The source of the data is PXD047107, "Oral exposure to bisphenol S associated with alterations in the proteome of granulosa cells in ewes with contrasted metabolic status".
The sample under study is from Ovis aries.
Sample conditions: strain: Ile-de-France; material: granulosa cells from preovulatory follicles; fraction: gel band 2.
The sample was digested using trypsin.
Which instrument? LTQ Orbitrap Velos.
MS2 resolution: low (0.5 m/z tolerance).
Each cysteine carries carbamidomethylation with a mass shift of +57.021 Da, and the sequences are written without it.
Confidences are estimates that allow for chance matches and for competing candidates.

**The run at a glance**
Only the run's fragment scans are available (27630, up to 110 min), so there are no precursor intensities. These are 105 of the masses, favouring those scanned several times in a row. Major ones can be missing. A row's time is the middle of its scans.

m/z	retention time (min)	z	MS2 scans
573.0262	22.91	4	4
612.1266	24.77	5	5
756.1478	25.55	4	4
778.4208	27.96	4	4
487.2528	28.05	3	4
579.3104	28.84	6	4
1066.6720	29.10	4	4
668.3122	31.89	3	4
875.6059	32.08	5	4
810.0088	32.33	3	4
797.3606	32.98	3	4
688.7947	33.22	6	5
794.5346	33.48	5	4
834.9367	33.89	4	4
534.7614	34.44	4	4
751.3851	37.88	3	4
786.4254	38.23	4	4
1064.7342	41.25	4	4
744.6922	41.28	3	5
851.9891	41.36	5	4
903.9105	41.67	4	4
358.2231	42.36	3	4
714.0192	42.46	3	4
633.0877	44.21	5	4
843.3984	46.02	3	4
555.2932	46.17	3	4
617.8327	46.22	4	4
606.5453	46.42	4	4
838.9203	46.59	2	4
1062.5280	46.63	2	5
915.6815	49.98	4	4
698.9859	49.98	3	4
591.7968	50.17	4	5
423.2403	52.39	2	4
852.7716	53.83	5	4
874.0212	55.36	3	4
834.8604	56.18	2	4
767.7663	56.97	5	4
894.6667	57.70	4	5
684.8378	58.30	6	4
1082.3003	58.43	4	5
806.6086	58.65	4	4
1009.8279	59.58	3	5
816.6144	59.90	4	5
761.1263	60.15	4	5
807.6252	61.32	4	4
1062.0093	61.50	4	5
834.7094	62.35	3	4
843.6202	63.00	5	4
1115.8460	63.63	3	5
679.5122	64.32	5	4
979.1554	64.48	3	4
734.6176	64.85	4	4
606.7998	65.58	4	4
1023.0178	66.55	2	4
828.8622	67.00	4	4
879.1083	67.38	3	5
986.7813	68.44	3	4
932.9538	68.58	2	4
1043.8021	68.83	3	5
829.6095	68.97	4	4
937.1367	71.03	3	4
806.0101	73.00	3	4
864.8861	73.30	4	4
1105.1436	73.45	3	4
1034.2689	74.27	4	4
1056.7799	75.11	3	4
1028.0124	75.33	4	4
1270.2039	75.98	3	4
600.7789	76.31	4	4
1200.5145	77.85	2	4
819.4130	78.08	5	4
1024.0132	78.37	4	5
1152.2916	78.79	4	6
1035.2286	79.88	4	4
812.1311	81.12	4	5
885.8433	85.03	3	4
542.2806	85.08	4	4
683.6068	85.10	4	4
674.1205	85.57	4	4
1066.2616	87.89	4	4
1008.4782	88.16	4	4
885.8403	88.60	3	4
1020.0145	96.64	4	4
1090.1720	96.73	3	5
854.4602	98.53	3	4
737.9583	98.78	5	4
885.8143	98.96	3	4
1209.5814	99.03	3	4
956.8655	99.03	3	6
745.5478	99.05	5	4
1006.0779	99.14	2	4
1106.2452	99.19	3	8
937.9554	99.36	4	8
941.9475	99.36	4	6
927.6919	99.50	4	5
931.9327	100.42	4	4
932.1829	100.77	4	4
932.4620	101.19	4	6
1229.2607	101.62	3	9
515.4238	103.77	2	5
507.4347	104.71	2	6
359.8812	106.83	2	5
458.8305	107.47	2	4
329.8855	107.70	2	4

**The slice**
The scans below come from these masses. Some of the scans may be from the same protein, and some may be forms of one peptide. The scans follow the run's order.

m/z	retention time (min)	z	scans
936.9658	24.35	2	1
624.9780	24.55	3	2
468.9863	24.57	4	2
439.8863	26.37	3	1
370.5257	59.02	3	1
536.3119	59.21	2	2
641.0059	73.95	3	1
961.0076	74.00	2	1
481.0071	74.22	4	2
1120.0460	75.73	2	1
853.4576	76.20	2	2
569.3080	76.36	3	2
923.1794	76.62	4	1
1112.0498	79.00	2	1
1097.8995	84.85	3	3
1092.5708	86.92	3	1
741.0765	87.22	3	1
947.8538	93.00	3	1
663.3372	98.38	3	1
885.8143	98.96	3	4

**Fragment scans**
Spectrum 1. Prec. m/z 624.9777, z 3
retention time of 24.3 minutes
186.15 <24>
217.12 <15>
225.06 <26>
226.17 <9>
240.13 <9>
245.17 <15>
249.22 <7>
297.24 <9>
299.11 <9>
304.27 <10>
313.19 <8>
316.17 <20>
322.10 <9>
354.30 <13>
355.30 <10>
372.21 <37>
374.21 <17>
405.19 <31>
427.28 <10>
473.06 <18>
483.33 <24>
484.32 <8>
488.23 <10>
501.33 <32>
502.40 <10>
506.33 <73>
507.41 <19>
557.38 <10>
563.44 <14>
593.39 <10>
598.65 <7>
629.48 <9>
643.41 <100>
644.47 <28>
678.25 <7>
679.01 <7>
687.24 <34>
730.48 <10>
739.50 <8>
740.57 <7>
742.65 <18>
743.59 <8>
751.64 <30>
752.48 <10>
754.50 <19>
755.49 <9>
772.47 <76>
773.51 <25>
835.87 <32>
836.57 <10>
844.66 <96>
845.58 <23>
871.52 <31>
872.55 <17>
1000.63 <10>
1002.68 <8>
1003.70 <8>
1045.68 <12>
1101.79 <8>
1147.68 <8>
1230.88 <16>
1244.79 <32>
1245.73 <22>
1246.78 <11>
Match: GKWEKPFEVEHTTER [very high]
Protein: Alpha-1-antiproteinase (P12725)
Fragment annotation: y2 +ER 304.27 | y3 +T 405.19 | y4 +T 506.33 | y5 +H 643.41 | y6 +E 772.47 | y7 +V 871.52 | y8 +E 1000.63 | y9 +F 1147.68 | y10 +P 1244.79 | y11(2+) +K 687.24 | y12(2+) +E 751.64 | y13(2+) +W 844.66 | y13(3+) 563.44 | b2 +GK 186.15 | b3 +W 372.21 | b5 +EK 629.48 | b8 +PFE 1002.68 | b9 +V 1101.79 | y5-H2O(2+) 313.19 | y6-H2O 754.50 | y7-H2O(2+) 427.28 | b3-H2O 354.30 | b4-H2O 483.33 | y4 iso1 507.41 | y5 iso1 644.47 | y6-H2O iso1 755.49 | y6 iso1 773.51 | y7 iso1 872.55 | y10 iso1 1245.73

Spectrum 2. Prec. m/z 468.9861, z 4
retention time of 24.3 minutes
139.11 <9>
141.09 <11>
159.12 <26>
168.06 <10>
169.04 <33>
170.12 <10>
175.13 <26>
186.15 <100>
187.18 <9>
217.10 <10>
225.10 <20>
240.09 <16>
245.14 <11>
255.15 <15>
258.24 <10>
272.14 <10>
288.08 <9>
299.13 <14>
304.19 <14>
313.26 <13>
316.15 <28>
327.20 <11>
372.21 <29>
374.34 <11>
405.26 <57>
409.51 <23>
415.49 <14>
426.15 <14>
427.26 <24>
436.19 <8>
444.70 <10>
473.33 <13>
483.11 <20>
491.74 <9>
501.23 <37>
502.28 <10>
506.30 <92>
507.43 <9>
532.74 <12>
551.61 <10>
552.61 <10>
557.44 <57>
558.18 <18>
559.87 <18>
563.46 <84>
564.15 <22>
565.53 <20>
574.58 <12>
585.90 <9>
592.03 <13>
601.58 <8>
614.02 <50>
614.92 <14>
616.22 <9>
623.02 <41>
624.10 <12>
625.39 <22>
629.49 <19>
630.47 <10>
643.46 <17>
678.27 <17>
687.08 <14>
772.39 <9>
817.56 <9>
Same neutral mass as scan 1, at another charge and at about the same time. The peaks in common include scan 1's b3, y2, y3, y4, y5, y6, y11(2+) and y13(3+).
Match: GKWEKPFEVEHTTER [very high]
Protein: Alpha-1-antiproteinase (P12725)
Fragment annotation: y1 +R 175.13 | y2 +E 304.19 | y3 +T 405.26 | y4 +T 506.30 | y5 +H 643.46 | y6 +E 772.39 | y7(2+) +V 436.19 | y9(2+) +FE 574.58 | y10(2+) +P 623.02 | y11(2+) +K 687.08 | y13(3+) +WE 563.46 | b2 +GK 186.15 | b3 +W 372.21 | b9(2+) 551.61 | y10-H2O(2+) 614.02 | a4 473.33 | b4 or y8(2+) 501.23 | imm W 159.12 | y4 iso1 507.43

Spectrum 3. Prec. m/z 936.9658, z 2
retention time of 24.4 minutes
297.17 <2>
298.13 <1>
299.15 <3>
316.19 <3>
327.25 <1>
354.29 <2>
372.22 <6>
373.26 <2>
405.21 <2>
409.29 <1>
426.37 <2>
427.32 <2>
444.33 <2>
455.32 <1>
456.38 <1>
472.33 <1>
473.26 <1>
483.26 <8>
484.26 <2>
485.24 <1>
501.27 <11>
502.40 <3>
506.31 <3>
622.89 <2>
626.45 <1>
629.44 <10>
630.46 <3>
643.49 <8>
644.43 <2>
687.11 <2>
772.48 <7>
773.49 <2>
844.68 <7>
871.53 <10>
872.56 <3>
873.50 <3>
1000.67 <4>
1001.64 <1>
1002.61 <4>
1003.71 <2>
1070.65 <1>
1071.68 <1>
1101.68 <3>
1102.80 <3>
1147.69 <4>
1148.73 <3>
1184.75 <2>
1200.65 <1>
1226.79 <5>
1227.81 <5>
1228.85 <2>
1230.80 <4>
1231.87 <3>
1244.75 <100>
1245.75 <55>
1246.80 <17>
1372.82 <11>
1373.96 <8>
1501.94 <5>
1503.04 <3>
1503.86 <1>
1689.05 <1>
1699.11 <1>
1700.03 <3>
The same neutral mass as scan 2, in a different charge state and at about the same time. Shared peaks include scan 2's b3, y4, y5 and y6.
Match: GKWEKPFEVEHTTER [very high]
Protein: Alpha-1-antiproteinase (P12725)
Fragment annotation: y4 506.31 | y5 +H 643.49 | y6 +E 772.48 | y7 +V 871.53 | y8 +E 1000.67 | y9 +F 1147.69 | y10 +P 1244.75 | y11 +K 1372.82 | y12 +E 1501.94 | y13(2+) +W 844.68 | b3 +GKW 372.22 | b5 +EK 629.44 | b8 +PFE 1002.61 | b9 +V 1101.68 | b10 +E 1230.80 | y10-H2O 1226.79 | b3-H2O 354.29 | b4-H2O 483.26 | b3 iso1 373.26 | b5 iso1 630.46 | y5 iso1 644.43 | y6 iso1 773.49 | y7 iso1 872.56 | y8 iso1 1001.64 | b8 iso1 1003.71 | b9 iso1 1102.80 | y9 iso1 1148.73 | y10-H2O iso1 1227.81 | b10 iso1 1231.87 | y10 iso1 1245.75 | y11 iso1 1373.96 | y12 iso1 1503.04

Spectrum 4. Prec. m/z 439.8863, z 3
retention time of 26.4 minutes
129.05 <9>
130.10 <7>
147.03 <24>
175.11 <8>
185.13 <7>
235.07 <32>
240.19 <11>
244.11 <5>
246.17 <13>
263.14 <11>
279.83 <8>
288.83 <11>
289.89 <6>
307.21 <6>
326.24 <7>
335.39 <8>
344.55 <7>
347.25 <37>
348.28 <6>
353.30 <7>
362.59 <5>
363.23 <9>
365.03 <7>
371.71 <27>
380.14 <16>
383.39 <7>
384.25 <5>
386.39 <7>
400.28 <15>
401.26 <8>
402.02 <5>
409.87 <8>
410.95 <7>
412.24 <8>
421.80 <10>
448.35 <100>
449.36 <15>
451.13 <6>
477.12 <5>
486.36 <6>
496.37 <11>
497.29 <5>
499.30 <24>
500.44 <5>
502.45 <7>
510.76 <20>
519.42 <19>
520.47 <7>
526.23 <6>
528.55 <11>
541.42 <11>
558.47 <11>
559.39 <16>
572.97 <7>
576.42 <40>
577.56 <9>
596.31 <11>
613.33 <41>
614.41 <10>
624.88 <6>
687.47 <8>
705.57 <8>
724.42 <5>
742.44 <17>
Match: DFHVNEQTTVK [very high]
Protein: Alpha-1-antiproteinase (P12725)
Fragment annotation: y1 +K 147.03 | y2 +V 246.17 | y3 +T 347.25 | y4 +T 448.35 | y5 +Q 576.42 | y5(2+) 288.83 | y6 +E 705.57 | y6(2+) 353.30 | y9(2+) +HVN 528.55 | b2 +DF 263.14 | b3 +H 400.28 | b4 +V 499.30 | b5 +N 613.33 | b5(2+) 307.21 | b6 +E 742.44 | b6(2+) 371.71 | b8(2+) +QT 486.36 | y5-NH3 559.39 | y6-H2O 687.47 | b5-NH3 596.31 | a2 235.07 | y4 iso1 449.36 | b4 iso1 500.44 | y5 iso1 577.56 | b5 iso1 614.41

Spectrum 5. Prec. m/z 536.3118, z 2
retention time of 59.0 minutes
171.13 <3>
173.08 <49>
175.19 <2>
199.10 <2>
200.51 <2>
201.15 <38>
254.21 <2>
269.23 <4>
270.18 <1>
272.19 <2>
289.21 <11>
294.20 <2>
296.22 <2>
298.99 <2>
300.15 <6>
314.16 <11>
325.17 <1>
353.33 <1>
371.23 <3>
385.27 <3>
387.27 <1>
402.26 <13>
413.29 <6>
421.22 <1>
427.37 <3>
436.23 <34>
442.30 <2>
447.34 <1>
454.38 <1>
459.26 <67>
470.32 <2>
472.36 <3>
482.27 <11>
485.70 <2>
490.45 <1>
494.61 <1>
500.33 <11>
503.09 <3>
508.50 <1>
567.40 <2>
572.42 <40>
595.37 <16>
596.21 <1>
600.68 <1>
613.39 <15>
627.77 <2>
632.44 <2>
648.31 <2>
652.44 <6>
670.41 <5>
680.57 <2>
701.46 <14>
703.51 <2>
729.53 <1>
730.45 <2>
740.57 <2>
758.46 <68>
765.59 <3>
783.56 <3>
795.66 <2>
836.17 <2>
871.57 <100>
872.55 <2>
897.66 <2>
Match: TVLGELGINR [very high]
Protein: Alpha-1-antiproteinase (P12725)
Fragment annotation: y1 +R 175.19 | y2 +N 289.21 | y3 +I 402.26 | y4 +G 459.26 | y5 +L 572.42 | y6 +E 701.46 | y7 +G 758.46 | y8 +L 871.57 | y8(2+) 436.23 | b2 +TV 201.15 | b3 +L 314.16 | b4 +G 371.23 | b5 +E 500.33 | b6 +L 613.39 | b7 +G 670.41 | b8 +I 783.56 | b9 +N 897.66 | y2-NH3 272.19 | y3-NH3 385.27 | b5-H2O 482.27 | b6-H2O 595.37 | b7-H2O 652.44 | b8-H2O 765.59 | a2 173.08 | a5 472.36 | b6-H2O iso1 596.21 | y8 iso1 872.55

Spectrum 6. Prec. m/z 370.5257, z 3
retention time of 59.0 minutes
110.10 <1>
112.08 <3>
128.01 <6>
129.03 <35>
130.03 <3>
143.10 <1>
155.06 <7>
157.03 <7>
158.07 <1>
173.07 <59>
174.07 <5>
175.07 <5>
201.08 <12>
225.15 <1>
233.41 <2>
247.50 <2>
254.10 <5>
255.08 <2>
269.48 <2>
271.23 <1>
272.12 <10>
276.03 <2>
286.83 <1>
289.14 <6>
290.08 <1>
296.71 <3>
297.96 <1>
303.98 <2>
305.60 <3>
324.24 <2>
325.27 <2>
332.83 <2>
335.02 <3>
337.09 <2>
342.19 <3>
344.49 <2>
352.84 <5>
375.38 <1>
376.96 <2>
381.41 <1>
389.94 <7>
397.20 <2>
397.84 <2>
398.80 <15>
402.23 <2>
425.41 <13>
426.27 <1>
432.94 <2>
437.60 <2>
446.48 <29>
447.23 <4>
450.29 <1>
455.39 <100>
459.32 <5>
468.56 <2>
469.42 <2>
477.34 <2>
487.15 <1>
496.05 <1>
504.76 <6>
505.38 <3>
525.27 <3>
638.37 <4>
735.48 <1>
Relative to scan 5, the neutral mass is about 37.95 Da heavier. Recurring here: scan 5's b2, y1, y2 and y3. Moved by the same mass, divided by the ion's charge: that scan's y8(2+) to 455.39.
Match: TVLGELGINR with a calcium ion in place of two protons (+37.947 Da); the site is not settled [high]
Protein: Alpha-1-antiproteinase (P12725)
Fragment annotation: y1 +R 175.07 | y2 +N 289.14 | y3 +I 402.23 | y7(2+) 398.80 | y8(2+) +L 455.39 | y9(2+) +V 504.76 | b2 +TV 201.08 | y2-NH3 272.12 | y8-H2O(2+) 446.48 | a2 173.07

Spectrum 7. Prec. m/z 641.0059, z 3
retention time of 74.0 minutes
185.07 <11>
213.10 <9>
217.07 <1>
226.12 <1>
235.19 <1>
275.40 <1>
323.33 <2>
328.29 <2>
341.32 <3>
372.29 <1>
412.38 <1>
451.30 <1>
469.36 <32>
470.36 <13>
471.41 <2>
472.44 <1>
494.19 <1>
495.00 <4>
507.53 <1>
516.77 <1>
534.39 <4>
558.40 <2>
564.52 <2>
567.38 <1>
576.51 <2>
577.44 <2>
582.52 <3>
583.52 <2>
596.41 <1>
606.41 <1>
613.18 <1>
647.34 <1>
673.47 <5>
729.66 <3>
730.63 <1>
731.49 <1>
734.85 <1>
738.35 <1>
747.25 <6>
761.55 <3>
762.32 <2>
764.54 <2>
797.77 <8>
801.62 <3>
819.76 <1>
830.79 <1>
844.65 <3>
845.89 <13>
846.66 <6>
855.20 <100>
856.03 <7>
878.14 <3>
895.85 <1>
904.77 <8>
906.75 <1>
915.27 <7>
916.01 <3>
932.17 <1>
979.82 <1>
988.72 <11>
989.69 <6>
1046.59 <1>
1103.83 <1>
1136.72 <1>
Match: LVDTFLEDVKNLYHSK [very high]
Protein: a variant or close relative of Alpha-1-antiproteinase (P12725)
Fragment annotation: y4 534.39 | y6 +NL 761.55 | y8 +VK 988.72 | y8(2+) 495.00 | y11(2+) +LED 673.47 | y12(2+) +F 747.25 | y13(2+) +T 797.77 | y14(2+) +D 855.20 | y15(2+) +V 904.77 | b2 +LV 213.10 | b14(2+) 844.65 | y14-H2O(2+) 845.89 | a2 185.07 | y8 iso1 989.69

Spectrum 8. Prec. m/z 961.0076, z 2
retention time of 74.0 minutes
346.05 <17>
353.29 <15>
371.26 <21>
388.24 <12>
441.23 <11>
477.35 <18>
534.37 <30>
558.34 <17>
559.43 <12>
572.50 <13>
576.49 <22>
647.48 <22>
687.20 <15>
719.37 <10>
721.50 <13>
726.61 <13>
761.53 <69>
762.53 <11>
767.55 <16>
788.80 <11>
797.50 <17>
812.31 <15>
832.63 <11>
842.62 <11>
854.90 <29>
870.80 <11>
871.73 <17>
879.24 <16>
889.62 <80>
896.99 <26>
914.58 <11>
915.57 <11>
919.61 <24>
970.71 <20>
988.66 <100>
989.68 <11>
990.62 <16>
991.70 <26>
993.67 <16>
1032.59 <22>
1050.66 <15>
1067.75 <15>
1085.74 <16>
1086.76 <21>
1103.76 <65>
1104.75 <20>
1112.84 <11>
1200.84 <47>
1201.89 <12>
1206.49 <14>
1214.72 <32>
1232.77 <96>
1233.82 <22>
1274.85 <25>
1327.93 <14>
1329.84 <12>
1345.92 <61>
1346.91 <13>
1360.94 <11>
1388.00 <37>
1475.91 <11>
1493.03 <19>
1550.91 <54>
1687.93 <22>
The same neutral mass as scan 7, at another charge and at about the same time. The peaks in common include scan 7's y4, y6, y8 and y13(2+).
Match: LVDTFLEDVKNLYHSK [very high]
Protein: a variant or close relative of Alpha-1-antiproteinase (P12725)
Fragment annotation: y3 +HSK 371.26 | y4 +Y 534.37 | y5 +L 647.48 | y6 +N 761.53 | y7 +K 889.62 | y8 +V 988.66 | y9 +D 1103.76 | y10 +E 1232.77 | y11 +L 1345.92 | y12 +F 1493.03 | y13(2+) +T 797.50 | b5 576.49 | b9 1032.59 | b11 +KN 1274.85 | b12 +L 1388.00 | b13 +Y 1550.91 | b14 +H 1687.93 | y3-H2O 353.29 | y8-H2O 970.71 | y9-H2O 1085.74 | y9-NH3 1086.76 | y12-NH3 1475.91 | b5-H2O 558.34 | b8-H2O 915.57 | y6 iso1 762.53 | y8 iso1 989.68 | y9 iso1 1104.75 | y10 iso1 1233.82 | y11 iso1 1346.91

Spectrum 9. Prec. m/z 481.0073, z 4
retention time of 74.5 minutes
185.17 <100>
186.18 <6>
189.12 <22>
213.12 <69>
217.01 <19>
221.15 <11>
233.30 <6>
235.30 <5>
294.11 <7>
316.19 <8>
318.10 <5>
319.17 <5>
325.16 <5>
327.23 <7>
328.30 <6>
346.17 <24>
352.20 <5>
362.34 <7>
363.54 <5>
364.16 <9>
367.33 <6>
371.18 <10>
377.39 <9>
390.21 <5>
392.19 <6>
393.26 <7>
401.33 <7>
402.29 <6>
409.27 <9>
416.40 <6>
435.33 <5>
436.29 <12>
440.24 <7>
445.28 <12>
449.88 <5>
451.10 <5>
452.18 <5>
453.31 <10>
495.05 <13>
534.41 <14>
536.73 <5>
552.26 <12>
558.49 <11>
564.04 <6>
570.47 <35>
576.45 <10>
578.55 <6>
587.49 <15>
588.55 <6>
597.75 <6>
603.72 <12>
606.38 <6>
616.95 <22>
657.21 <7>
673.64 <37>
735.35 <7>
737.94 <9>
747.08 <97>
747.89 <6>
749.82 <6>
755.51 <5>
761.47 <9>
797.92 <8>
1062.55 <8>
The same neutral mass as scan 8, at another charge. Recurring here: that scan's b5, y3, y4 and y6.
Match: LVDTFLEDVKNLYHSK [very high]
Protein: a variant or close relative of Alpha-1-antiproteinase (P12725)
Fragment annotation: y3 +HSK 371.18 | y4 +Y 534.41 | y6 +NL 761.47 | y7(2+) +K 445.28 | y8(2+) +V 495.05 | y9(2+) +D 552.26 | y10(2+) +E 616.95 | y11(2+) +L 673.64 | y12(2+) +F 747.08 | y14(3+) +DT 570.47 | y15(3+) +V 603.72 | b2 +LV 213.12 | b5 +DTF 576.45 | y12-H2O(2+) 737.94 | b5-H2O 558.49 | a2 185.17

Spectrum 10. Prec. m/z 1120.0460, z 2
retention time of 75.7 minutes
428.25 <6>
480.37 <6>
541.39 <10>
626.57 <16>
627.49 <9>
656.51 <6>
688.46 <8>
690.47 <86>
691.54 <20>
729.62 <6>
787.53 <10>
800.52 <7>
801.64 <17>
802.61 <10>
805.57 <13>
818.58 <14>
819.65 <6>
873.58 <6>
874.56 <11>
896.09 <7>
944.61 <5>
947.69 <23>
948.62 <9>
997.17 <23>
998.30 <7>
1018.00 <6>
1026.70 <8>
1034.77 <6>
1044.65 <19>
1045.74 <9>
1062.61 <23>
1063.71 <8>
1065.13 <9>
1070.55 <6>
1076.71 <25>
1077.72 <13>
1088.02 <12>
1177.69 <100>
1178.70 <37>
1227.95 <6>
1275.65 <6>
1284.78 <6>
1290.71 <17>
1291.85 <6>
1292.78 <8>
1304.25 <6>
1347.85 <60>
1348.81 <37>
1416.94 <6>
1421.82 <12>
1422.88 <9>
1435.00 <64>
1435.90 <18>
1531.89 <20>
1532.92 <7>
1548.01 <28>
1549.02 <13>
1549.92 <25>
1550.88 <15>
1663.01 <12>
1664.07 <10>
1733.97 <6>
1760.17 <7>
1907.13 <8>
Match: VFSN[+0.9840]GADLSGITEEQPLM[+15.9949]VSK [high]
Protein: Alpha-1-antiproteinase (P12725)
Fragment annotation: y4 480.37 | y6 +PL 690.47 | y7 +Q 818.58 | y8 +E 947.69 | y9 +E 1076.71 | y10 +T 1177.69 | y11 +I 1290.71 | y12 +G 1347.85 | y13 +S 1435.00 | y14 +L 1548.01 | y15 +D 1663.01 | y16 +A 1733.97 | y17(2+) +G 896.09 | y19(2+) +SN[+0.9840] 997.17 | y20(2+) +F 1070.55 | b8 805.57 | b11 +SGI 1062.61 | b13 +TE 1292.78 | b14 +E 1421.82 | b15 +Q 1549.92 | b17 +PL 1760.17 | b18 +M[+15.9949] 1907.13 | y7-H2O 800.52 | y7-NH3 801.64 | y13-H2O 1416.94 | y18-H2O(2+) 944.61 | b8-H2O 787.53 | b9-H2O 874.56 | b11-H2O 1044.65 | b13-NH3 1275.65 | b15-H2O 1531.89 | a11 1034.77 | y6 iso1 691.54 | y7-NH3 iso1 802.61 | y7 iso1 819.65 | y8 iso1 948.62 | b11-H2O iso1 1045.74 | b11 iso1 1063.71 | y9 iso1 1077.72 | y10 iso1 1178.70 | y11 iso1 1291.85 | y12 iso1 1348.81 | b14 iso1 1422.88 | y13 iso1 1435.90 | y14 iso1 1549.02 | b15 iso1 1550.88 | y15 iso1 1664.07

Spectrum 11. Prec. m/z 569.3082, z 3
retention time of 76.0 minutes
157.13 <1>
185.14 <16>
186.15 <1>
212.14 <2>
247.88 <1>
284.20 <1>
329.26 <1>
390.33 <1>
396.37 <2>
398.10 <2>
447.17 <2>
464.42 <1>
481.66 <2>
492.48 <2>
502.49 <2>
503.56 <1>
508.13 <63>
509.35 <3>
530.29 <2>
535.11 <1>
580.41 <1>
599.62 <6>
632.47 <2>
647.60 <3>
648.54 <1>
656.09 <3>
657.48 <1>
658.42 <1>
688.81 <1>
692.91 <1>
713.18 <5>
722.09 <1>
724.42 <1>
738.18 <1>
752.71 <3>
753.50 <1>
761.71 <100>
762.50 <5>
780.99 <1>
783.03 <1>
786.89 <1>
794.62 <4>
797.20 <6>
Match: IAPNLANFAFSIYHK [very high]
Protein: Alpha-1-antiproteinase (P12725)
Fragment annotation: y3 +YHK 447.17 | y6 +FSI 794.62 | y10(2+) 599.62 | y11(2+) +L 656.09 | y12(2+) +N 713.18 | y13(2+) +P 761.71 | y13(3+) 508.13 | y14(2+) +A 797.20 | b2 +IA 185.14

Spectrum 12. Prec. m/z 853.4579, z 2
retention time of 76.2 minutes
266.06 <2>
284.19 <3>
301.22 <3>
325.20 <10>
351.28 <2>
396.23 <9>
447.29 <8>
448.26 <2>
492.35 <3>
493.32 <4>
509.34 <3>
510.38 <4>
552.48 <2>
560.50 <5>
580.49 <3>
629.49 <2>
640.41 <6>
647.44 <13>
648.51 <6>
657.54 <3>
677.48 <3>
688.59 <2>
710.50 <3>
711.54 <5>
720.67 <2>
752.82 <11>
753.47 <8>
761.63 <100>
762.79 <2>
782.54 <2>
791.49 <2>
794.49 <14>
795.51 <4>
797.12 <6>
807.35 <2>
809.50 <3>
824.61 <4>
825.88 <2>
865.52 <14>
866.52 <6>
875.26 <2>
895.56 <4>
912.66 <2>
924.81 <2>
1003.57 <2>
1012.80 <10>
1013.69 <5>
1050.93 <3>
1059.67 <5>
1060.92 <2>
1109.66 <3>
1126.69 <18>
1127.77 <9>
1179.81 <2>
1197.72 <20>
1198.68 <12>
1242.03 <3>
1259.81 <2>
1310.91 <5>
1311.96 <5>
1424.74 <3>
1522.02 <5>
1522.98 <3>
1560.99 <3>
Same neutral mass as scan 11, at another charge and at about the same time. The peaks in common include that scan's y3, y6, y13(2+) and y14(2+).
Match: IAPNLANFAFSIYHK [very high]
Protein: Alpha-1-antiproteinase (P12725)
Fragment annotation: y2 +HK 284.19 | y3 +Y 447.29 | y4 +I 560.50 | y5 +S 647.44 | y6 +F 794.49 | y7 +A 865.52 | y8 +F 1012.80 | y9 +N 1126.69 | y10 +A 1197.72 | y11 +L 1310.91 | y12 +N 1424.74 | y13 +P 1522.02 | y13(2+) 761.63 | y14(2+) +A 797.12 | b4 396.23 | b5 +L 509.34 | b6 +A 580.49 | b9 +NFA 912.66 | b10 +F 1059.67 | b12 +SI 1259.81 | y5-H2O 629.49 | y9-NH3 1109.66 | b5-NH3 492.35 | b7-NH3 677.48 | b8-NH3 824.61 | b9-NH3 895.56 | a6 552.48 | y3 iso1 448.26 | y5 iso1 648.51 | y6 iso1 795.51 | y7 iso1 866.52 | y8 iso1 1013.69 | y9 iso1 1127.77 | y10 iso1 1198.68 | y11 iso1 1311.96 | y13 iso1 1522.98

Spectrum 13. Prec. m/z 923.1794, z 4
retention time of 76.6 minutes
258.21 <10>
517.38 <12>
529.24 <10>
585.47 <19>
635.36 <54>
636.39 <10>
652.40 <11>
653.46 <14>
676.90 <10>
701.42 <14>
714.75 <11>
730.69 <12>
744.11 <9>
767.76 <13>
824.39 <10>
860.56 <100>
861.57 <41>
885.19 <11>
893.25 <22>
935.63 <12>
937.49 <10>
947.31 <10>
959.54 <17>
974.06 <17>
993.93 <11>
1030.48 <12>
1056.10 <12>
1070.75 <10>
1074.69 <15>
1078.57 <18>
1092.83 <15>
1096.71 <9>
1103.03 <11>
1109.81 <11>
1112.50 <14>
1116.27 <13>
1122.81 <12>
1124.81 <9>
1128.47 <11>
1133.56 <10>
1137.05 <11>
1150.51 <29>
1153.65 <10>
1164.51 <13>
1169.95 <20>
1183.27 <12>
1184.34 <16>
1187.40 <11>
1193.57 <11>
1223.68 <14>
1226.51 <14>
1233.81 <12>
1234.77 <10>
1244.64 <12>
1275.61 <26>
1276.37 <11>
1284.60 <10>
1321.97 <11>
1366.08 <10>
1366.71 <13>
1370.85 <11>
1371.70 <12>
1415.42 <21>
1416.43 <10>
Match: no reliable match

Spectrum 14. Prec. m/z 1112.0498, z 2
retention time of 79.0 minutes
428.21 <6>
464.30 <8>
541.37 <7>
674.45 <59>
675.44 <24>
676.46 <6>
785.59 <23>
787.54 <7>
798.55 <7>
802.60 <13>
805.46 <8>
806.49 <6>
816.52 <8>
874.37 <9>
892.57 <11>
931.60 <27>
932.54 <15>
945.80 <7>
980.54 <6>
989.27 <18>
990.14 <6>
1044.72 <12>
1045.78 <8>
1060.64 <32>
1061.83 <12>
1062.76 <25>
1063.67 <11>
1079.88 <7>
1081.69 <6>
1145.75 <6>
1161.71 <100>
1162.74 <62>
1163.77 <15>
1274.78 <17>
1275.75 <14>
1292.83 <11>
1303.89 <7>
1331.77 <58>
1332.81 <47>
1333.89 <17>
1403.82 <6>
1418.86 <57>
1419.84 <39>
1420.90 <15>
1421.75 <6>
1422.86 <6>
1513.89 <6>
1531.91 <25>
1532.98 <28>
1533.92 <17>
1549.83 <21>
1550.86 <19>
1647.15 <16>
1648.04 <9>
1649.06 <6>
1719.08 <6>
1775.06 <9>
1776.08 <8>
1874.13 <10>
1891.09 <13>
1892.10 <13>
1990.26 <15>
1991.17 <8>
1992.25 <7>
Compared with scan 10, this peptide measures about 15.99 Da lighter. Shared peaks include that scan's b8, b13, b14 and b15. Moved by the same mass: scan 10's b18 to 1891.09, y4 to 464.30, y7 to 802.60, y8 to 931.60, y9 to 1060.64.
Match: VFSN[+0.9840]GADLSGITEEQPLMVSK [high]
Protein: Alpha-1-antiproteinase (P12725)
Fragment annotation: y4 464.30 | y7 +QPL 802.60 | y8 +E 931.60 | y9 +E 1060.64 | y10 +T 1161.71 | y11 +I 1274.78 | y12 +G 1331.77 | y13 +S 1418.86 | y14 +L 1531.91 | y17 +GAD 1775.06 | y18(2+) +N[+0.9840] 945.80 | y19(2+) +S 989.27 | b8 805.46 | b9 +S 892.57 | b13 1292.83 | b14 +E 1421.75 | b15 +Q 1549.83 | b18 +PLM 1891.09 | y7-NH3 785.59 | y14-H2O 1513.89 | b8-H2O 787.54 | b9-H2O 874.37 | b11-H2O 1044.72 | b12-H2O 1145.75 | b14-H2O 1403.82 | y6 or b7-H2O 674.45 | y20(2+) or b11 1062.76 | b11-H2O iso1 1045.78 | y9 iso1 1061.83 | y10 iso1 1162.74 | y11 iso1 1275.75 | y12 iso1 1332.81 | y13 iso1 1419.84 | b14 iso1 1422.86 | b15 iso1 1550.86 | y17 iso1 1776.08 | b18 iso1 1892.10

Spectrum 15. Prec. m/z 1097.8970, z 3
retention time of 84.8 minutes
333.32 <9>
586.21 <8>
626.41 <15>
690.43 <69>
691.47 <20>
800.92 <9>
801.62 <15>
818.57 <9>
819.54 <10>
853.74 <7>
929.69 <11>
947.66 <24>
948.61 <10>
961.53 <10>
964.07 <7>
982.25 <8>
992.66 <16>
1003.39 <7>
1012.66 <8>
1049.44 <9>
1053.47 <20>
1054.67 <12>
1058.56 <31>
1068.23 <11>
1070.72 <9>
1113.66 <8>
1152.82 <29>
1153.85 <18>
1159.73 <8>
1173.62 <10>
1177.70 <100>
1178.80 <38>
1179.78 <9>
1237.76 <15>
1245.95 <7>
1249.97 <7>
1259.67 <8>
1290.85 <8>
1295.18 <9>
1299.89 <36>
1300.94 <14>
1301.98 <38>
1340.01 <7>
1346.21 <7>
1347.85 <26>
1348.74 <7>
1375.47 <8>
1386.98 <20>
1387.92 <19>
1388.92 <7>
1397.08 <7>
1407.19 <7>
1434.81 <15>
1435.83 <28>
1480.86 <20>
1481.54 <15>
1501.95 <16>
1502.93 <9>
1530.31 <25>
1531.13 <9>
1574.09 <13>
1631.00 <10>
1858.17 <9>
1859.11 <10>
Compared with scan 10, this peptide measures about 1052.59 Da heavier. The peaks in common include that scan's y6, y7, y8, y10, y11, y12, y13 and y20(2+). Shifted by that mass: scan 10's b8 to 1858.17 (b18 here).
Match: TVLGELGINRVFSN[+0.9840]GADLSGITEEQPLM[+15.9949]VSK [moderate] / TVLGELGIN[+0.9840]RVFSNGADLSGITEEQPLM[+15.9949]VSK [very low]
Protein: Alpha-1-antiproteinase (P12725), if the peptide is right
Fragment annotation, assuming the first: y3 +VSK 333.32 | y6 +PLM[+15.9949] 690.43 | y7 +Q 818.57 | y8 +E 947.66 | y10 +TE 1177.70 | y11 +I 1290.85 | y12 +G 1347.85 | y13 +S 1434.81 | y20(2+) 1070.72 | y26(2+) 1397.08 | b11 1152.82 | b12 +F 1299.89 | b13 +S 1386.98 | b14 +N[+0.9840] 1501.95 | b18 1858.17 | b24(2+) 1237.76 | b25(2+) +Q 1301.98 | b27(2+) +PL 1407.19 | y7-NH3 801.62 | y10-H2O 1159.73 | b19-H2O(2+) 964.07 | b20-H2O(2+) 992.66 | b18(2+) or y8-H2O 929.69 | y6 iso1 691.47 | y8 iso1 948.61 | b11 iso1 1153.85 | y10 iso1 1178.80 | b12 iso1 1300.94 | y12 iso1 1348.74 | b13 iso1 1387.92 | b14 iso1 1502.93 | b18 iso1 1859.11

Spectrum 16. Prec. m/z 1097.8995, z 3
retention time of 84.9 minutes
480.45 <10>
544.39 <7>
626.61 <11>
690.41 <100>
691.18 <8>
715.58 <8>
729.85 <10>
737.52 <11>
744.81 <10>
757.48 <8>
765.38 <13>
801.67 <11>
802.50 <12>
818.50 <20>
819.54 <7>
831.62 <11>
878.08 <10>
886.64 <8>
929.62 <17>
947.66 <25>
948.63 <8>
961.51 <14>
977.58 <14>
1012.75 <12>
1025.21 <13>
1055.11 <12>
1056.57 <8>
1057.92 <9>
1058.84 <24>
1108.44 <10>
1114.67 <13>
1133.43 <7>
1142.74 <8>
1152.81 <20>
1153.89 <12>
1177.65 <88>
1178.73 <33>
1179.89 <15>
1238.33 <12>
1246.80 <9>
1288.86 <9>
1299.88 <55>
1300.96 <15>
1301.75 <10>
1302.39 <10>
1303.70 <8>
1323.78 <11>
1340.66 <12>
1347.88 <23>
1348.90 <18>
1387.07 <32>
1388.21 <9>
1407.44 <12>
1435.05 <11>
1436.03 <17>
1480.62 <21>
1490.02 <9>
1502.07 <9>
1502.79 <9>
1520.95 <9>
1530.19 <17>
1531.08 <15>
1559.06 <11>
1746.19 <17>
Compared with scan 10, this peptide measures about 1052.60 Da heavier. Shared peaks include scan 10's y4, y6, y7, y8, y10, y12 and y13.
Match: TVLGELGINRVFSN[+0.9840]GADLSGITEEQPLM[+15.9949]VSK [moderate] / TVLGELGIN[+0.9840]RVFSNGADLSGITEEQPLM[+15.9949]VSK [very low]
Protein: Alpha-1-antiproteinase (P12725)
Fragment annotation, assuming the first: y4 480.45 | y6 +PL 690.41 | y7 +Q 818.50 | y8 +E 947.66 | y10 +TE 1177.65 | y12 +GI 1347.88 | y13 +S 1435.05 | y25(2+) 1340.66 | y28(2+) +GEL 1490.02 | b11 1152.81 | b12 +F 1299.88 | b13 +S 1387.07 | b14 +N[+0.9840] 1502.07 | b15 +G 1559.06 | b28(2+) 1480.62 | b29(2+) +V 1530.19 | b29-H2O(2+) 1520.95 | b18(2+) or y8-H2O 929.62 | y7 iso1 819.54 | y8 iso1 948.63 | b11 iso1 1153.89 | y10 iso1 1178.73 | b12 iso1 1300.96 | y12 iso1 1348.90 | b13 iso1 1388.21

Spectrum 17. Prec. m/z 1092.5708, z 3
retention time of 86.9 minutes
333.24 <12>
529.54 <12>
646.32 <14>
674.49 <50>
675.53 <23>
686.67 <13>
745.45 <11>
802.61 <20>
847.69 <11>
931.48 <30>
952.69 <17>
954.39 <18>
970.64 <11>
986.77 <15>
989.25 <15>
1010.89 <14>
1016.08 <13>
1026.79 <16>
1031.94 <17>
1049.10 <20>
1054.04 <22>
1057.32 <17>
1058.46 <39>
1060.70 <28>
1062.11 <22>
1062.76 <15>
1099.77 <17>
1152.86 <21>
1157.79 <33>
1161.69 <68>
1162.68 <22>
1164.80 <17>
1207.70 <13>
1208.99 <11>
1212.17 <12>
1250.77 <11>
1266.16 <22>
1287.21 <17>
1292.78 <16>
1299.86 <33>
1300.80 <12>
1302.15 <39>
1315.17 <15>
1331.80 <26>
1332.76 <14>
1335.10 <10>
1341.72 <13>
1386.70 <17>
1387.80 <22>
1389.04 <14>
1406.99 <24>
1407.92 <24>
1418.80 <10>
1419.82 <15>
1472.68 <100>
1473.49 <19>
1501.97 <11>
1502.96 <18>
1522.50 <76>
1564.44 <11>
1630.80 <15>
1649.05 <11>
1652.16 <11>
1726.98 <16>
Match: TVLGELGINRVFSNGADLSGITEEQPLMVSK as its M+1 isotope [low] / TVLGELGINRVFSN[+0.9840]GADLSGITEEQPLMVSK [very low]
Protein: Alpha-1-antiproteinase (P12725), if the peptide is right
Fragment annotation, assuming the first: y3 +VSK 333.24 | y6 +PLM 674.49 | y7 +Q 802.61 | y8 +E 931.48 | y9 +E 1060.70 | y10 +T 1161.69 | y13 +SGI 1418.80 | y20(2+) 1062.11 | b11 1152.86 | b12 +F 1299.86 | b13 +S 1386.70 | y12 or y25(2+) 1331.80 | y6 iso1 675.53 | y10 iso1 1162.68 | b12 iso1 1300.80

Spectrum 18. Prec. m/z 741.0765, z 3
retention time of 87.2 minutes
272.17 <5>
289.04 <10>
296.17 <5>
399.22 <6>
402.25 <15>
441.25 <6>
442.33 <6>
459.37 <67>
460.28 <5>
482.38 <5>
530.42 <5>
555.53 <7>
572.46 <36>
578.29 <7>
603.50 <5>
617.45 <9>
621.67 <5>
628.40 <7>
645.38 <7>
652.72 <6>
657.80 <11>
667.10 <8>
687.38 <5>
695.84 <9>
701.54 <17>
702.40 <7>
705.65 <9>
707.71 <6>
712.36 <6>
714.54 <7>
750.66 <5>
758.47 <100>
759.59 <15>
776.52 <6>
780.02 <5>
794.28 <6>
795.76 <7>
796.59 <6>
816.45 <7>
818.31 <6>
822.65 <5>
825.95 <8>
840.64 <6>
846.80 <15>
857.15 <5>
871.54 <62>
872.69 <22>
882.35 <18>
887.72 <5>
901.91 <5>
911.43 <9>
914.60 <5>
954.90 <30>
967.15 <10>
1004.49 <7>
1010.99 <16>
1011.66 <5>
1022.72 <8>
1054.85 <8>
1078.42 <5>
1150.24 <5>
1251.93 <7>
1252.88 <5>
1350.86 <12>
Relative to scan 5, this peptide measures about 1149.60 Da heavier. Shared peaks include that scan's y2, y3, y4, y5, y6, y7 and y8. Shifted by that mass, divided by the ion's charge: scan 5's b2 to 1350.86 (b12 here), y8(2+) to 1010.99 (y18(2+) here).
Match: LSISETYDLKTVLGELGINR [very high]
Protein: Alpha-1-antiproteinase (P12725)
Fragment annotation: y2 +NR 289.04 | y3 +I 402.25 | y4 +G 459.37 | y5 +L 572.46 | y6 +E 701.54 | y7 +G 758.47 | y8 +L 871.54 | y13(2+) 714.54 | y15(2+) +TY 846.80 | y16(2+) +E 911.43 | y17(2+) +S 954.90 | y18(2+) +I 1010.99 | y19(2+) +S 1054.85 | b5 530.42 | b9 1022.72 | b11 +KT 1251.93 | b12 +V 1350.86 | b16(2+) 882.35 | b18(2+) +GI 967.15 | y4-H2O 441.25 | y4-NH3 442.33 | y13-H2O(2+) 705.65 | b7-H2O 776.52 | b9-H2O 1004.49 | b11-H2O(2+) 617.45 | b12-H2O(2+) 667.10 | y4 iso1 460.28 | y6 iso1 702.40 | y7 iso1 759.59 | y8 iso1 872.69 | b11 iso1 1252.88

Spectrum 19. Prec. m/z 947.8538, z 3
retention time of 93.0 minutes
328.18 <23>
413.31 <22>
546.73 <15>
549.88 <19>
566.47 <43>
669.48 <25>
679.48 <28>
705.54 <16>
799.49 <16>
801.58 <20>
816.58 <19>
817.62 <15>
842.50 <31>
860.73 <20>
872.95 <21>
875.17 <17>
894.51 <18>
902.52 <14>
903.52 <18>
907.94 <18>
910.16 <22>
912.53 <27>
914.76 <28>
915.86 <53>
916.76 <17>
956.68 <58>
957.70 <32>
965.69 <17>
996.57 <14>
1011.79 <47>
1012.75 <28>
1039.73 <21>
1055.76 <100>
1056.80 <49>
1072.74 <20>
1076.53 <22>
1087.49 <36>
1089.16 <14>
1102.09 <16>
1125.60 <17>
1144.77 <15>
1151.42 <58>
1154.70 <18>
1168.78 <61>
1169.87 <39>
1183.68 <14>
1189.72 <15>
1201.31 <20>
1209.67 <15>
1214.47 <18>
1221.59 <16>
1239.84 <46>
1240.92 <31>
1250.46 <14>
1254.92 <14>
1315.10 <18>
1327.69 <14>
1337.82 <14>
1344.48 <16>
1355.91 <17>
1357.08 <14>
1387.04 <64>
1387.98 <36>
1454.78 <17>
Match: IVDLVKDLDQDTVFALVNYISFKGK as its M+1 isotope [high] / IVDLVKDLDQDTVFALVN[+0.9840]YISFKGK [very low]
Protein: Alpha-1-antiproteinase (P12725)
Fragment annotation, assuming the first: y5 566.47 | y6 +I 679.48 | y7 +Y 842.50 | y8 +N 956.68 | y9 +V 1055.76 | y10 +L 1168.78 | y11 +A 1239.84 | y12 +F 1387.04 | y16(2+) 915.86 | y19(2+) +DLD 1087.49 | y20(2+) +K 1151.42 | y23(2+) +DLV 1315.10 | y24(3+) +V 910.16 | b3 +IVD 328.18 | b9 1011.79 | b11 +QD 1254.92 | b12 +T 1355.91 | b13 +V 1454.78 | b14(2+) +F 801.58 | b12-H2O 1337.82 | b12-H2O(2+) 669.48 | b19-H2O(2+) 1072.74 | y8 iso1 957.70 | b9 iso1 1012.75 | y9 iso1 1056.80 | y10 iso1 1169.87 | y11 iso1 1240.92 | b12 iso1 1357.08 | y12 iso1 1387.98

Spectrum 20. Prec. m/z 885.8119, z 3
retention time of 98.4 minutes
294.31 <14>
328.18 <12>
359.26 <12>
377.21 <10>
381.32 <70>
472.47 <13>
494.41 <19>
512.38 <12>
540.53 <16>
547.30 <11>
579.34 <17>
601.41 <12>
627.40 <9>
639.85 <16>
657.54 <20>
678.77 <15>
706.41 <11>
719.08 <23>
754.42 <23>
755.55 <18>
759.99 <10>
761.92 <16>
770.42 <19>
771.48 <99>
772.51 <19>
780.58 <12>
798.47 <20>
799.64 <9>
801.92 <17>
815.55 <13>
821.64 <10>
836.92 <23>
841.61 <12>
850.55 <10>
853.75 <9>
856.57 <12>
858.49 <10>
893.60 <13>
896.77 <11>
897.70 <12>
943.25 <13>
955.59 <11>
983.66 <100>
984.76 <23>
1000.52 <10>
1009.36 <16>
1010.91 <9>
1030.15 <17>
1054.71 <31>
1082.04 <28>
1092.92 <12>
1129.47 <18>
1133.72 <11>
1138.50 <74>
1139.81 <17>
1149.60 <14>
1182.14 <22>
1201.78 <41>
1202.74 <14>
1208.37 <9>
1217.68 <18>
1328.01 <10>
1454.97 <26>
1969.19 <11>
Match: IVDLVKDLDQDTVFALVNYISFK [very high]
Protein: Alpha-1-antiproteinase (P12725)
Fragment annotation: y2 +FK 294.31 | y3 +S 381.32 | y4 +I 494.41 | y5 +Y 657.54 | y6 +N 771.48 | y8 +LV 983.66 | y9 +A 1054.71 | y10 +F 1201.78 | y10(2+) 601.41 | y18(3+) 706.41 | y21(3+) +DLV 815.55 | b3 +IVD 328.18 | b5 +LV 540.53 | b8 +KDL 896.77 | b10 +DQ 1139.81 | b12(2+) +DT 678.77 | b13 +V 1454.97 | b14(2+) +F 801.92 | b15(2+) +A 836.92 | b16(2+) +L 893.60 | b17(2+) +V 943.25 | b18(2+) +N 1000.52 | b19(2+) +Y 1082.04 | b20(2+) +I 1138.50 | y6-NH3 754.42 | b13-H2O(2+) 719.08 | y6 iso1 772.51 | y8 iso1 984.76 | y10 iso1 1202.74

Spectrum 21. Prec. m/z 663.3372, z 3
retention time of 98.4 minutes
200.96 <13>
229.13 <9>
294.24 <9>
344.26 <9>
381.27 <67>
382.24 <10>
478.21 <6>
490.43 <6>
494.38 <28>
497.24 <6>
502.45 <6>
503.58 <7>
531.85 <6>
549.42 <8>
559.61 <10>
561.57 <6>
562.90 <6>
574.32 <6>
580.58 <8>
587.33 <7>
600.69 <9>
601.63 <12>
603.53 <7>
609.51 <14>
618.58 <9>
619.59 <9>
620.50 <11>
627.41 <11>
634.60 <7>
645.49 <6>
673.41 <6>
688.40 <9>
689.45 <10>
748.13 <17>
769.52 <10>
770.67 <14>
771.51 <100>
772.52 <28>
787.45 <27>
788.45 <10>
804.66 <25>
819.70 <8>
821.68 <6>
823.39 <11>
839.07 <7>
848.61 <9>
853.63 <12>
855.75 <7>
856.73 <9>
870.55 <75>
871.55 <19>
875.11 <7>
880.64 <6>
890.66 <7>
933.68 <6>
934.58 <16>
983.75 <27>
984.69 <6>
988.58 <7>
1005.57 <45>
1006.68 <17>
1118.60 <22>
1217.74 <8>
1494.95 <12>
Relative to scan 20, this peptide measures about 667.42 Da lighter. Shared peaks include that scan's y2, y3, y4, y6, y8 and y10(2+). Shifted by that mass, divided by the ion's charge: scan 20's b8 to 229.13 (b2 here), b13 to 787.45 (b7 here), b15(2+) to 503.58 (b9(2+) here), b17(2+) to 609.51 (b11(2+) here), b19(2+) to 748.13 (b13(2+) here).
Match: DLDQDTVFALVNYISFK [very high]
Protein: Alpha-1-antiproteinase (P12725)
Fragment annotation: y2 +FK 294.24 | y3 +S 381.27 | y4 +I 494.38 | y6 +NY 771.51 | y7 +V 870.55 | y8 +L 983.75 | y10(2+) +FA 601.63 | y14(2+) 823.39 | y15(2+) +D 880.64 | b2 +DL 229.13 | b3 +D 344.26 | b5 +QD 587.33 | b6 +T 688.40 | b7 +V 787.45 | b8 +F 934.58 | b9 +A 1005.57 | b9(2+) 503.58 | b10 +L 1118.60 | b11 +V 1217.74 | b11(2+) 609.51 | b13 +NY 1494.95 | b13(2+) 748.13 | b14(2+) +I 804.66 | y7-NH3 853.63 | b7-H2O 769.52 | b9-NH3 988.58 | b15-H2O(2+) 839.07 | y3 iso1 382.24 | y6 iso1 772.52 | b7 iso1 788.45 | y7 iso1 871.55 | y8 iso1 984.69 | b9 iso1 1006.68

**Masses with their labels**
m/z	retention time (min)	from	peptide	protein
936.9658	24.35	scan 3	GKWEKPFEVEHTTER	Alpha-1-antiproteinase (P12725)
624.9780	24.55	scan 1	GKWEKPFEVEHTTER	Alpha-1-antiproteinase (P12725)
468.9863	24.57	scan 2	GKWEKPFEVEHTTER	Alpha-1-antiproteinase (P12725)
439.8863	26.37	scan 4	DFHVNEQTTVK	Alpha-1-antiproteinase (P12725)
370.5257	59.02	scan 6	TVLGELGINR and a calcium ion in place of two protons (+37.947 Da), position not fixed by the fragments	Alpha-1-antiproteinase (P12725)
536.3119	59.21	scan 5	TVLGELGINR	Alpha-1-antiproteinase (P12725)
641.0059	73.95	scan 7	LVDTFLEDVKNLYHSK	a variant or close relative of Alpha-1-antiproteinase (P12725)
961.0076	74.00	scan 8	LVDTFLEDVKNLYHSK	a variant or close relative of Alpha-1-antiproteinase (P12725)
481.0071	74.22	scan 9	LVDTFLEDVKNLYHSK	a variant or close relative of Alpha-1-antiproteinase (P12725)
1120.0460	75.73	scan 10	VFSN[+0.9840]GADLSGITEEQPLM[+15.9949]VSK	Alpha-1-antiproteinase (P12725)
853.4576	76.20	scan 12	IAPNLANFAFSIYHK	Alpha-1-antiproteinase (P12725)
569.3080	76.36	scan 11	IAPNLANFAFSIYHK	Alpha-1-antiproteinase (P12725)
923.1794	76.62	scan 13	unassigned	-
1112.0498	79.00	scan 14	VFSN[+0.9840]GADLSGITEEQPLMVSK	Alpha-1-antiproteinase (P12725)
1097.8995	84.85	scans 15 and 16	TVLGELGINRVFSN[+0.9840]GADLSGITEEQPLM[+15.9949]VSK (site uncertain)	Alpha-1-antiproteinase (P12725)
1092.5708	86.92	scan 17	TVLGELGINRVFSNGADLSGITEEQPLMVSK as its M+1 isotope (only a guess)	Alpha-1-antiproteinase (P12725), if the peptide is right
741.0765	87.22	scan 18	LSISETYDLKTVLGELGINR	Alpha-1-antiproteinase (P12725)
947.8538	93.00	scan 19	IVDLVKDLDQDTVFALVNYISFKGK as its M+1 isotope	Alpha-1-antiproteinase (P12725)
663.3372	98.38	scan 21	DLDQDTVFALVNYISFK	Alpha-1-antiproteinase (P12725)
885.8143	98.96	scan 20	IVDLVKDLDQDTVFALVNYISFK	Alpha-1-antiproteinase (P12725)

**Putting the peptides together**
- Scans 1, 2, 3, 4, 5, 6, 7, 8, 9, 10, 11, 12, 14, 16, 18, 19, 20 and 21: 11 peptides of Alpha-1-antiproteinase (P12725) or of its close relatives. Scans 15 and 17 may belong here too.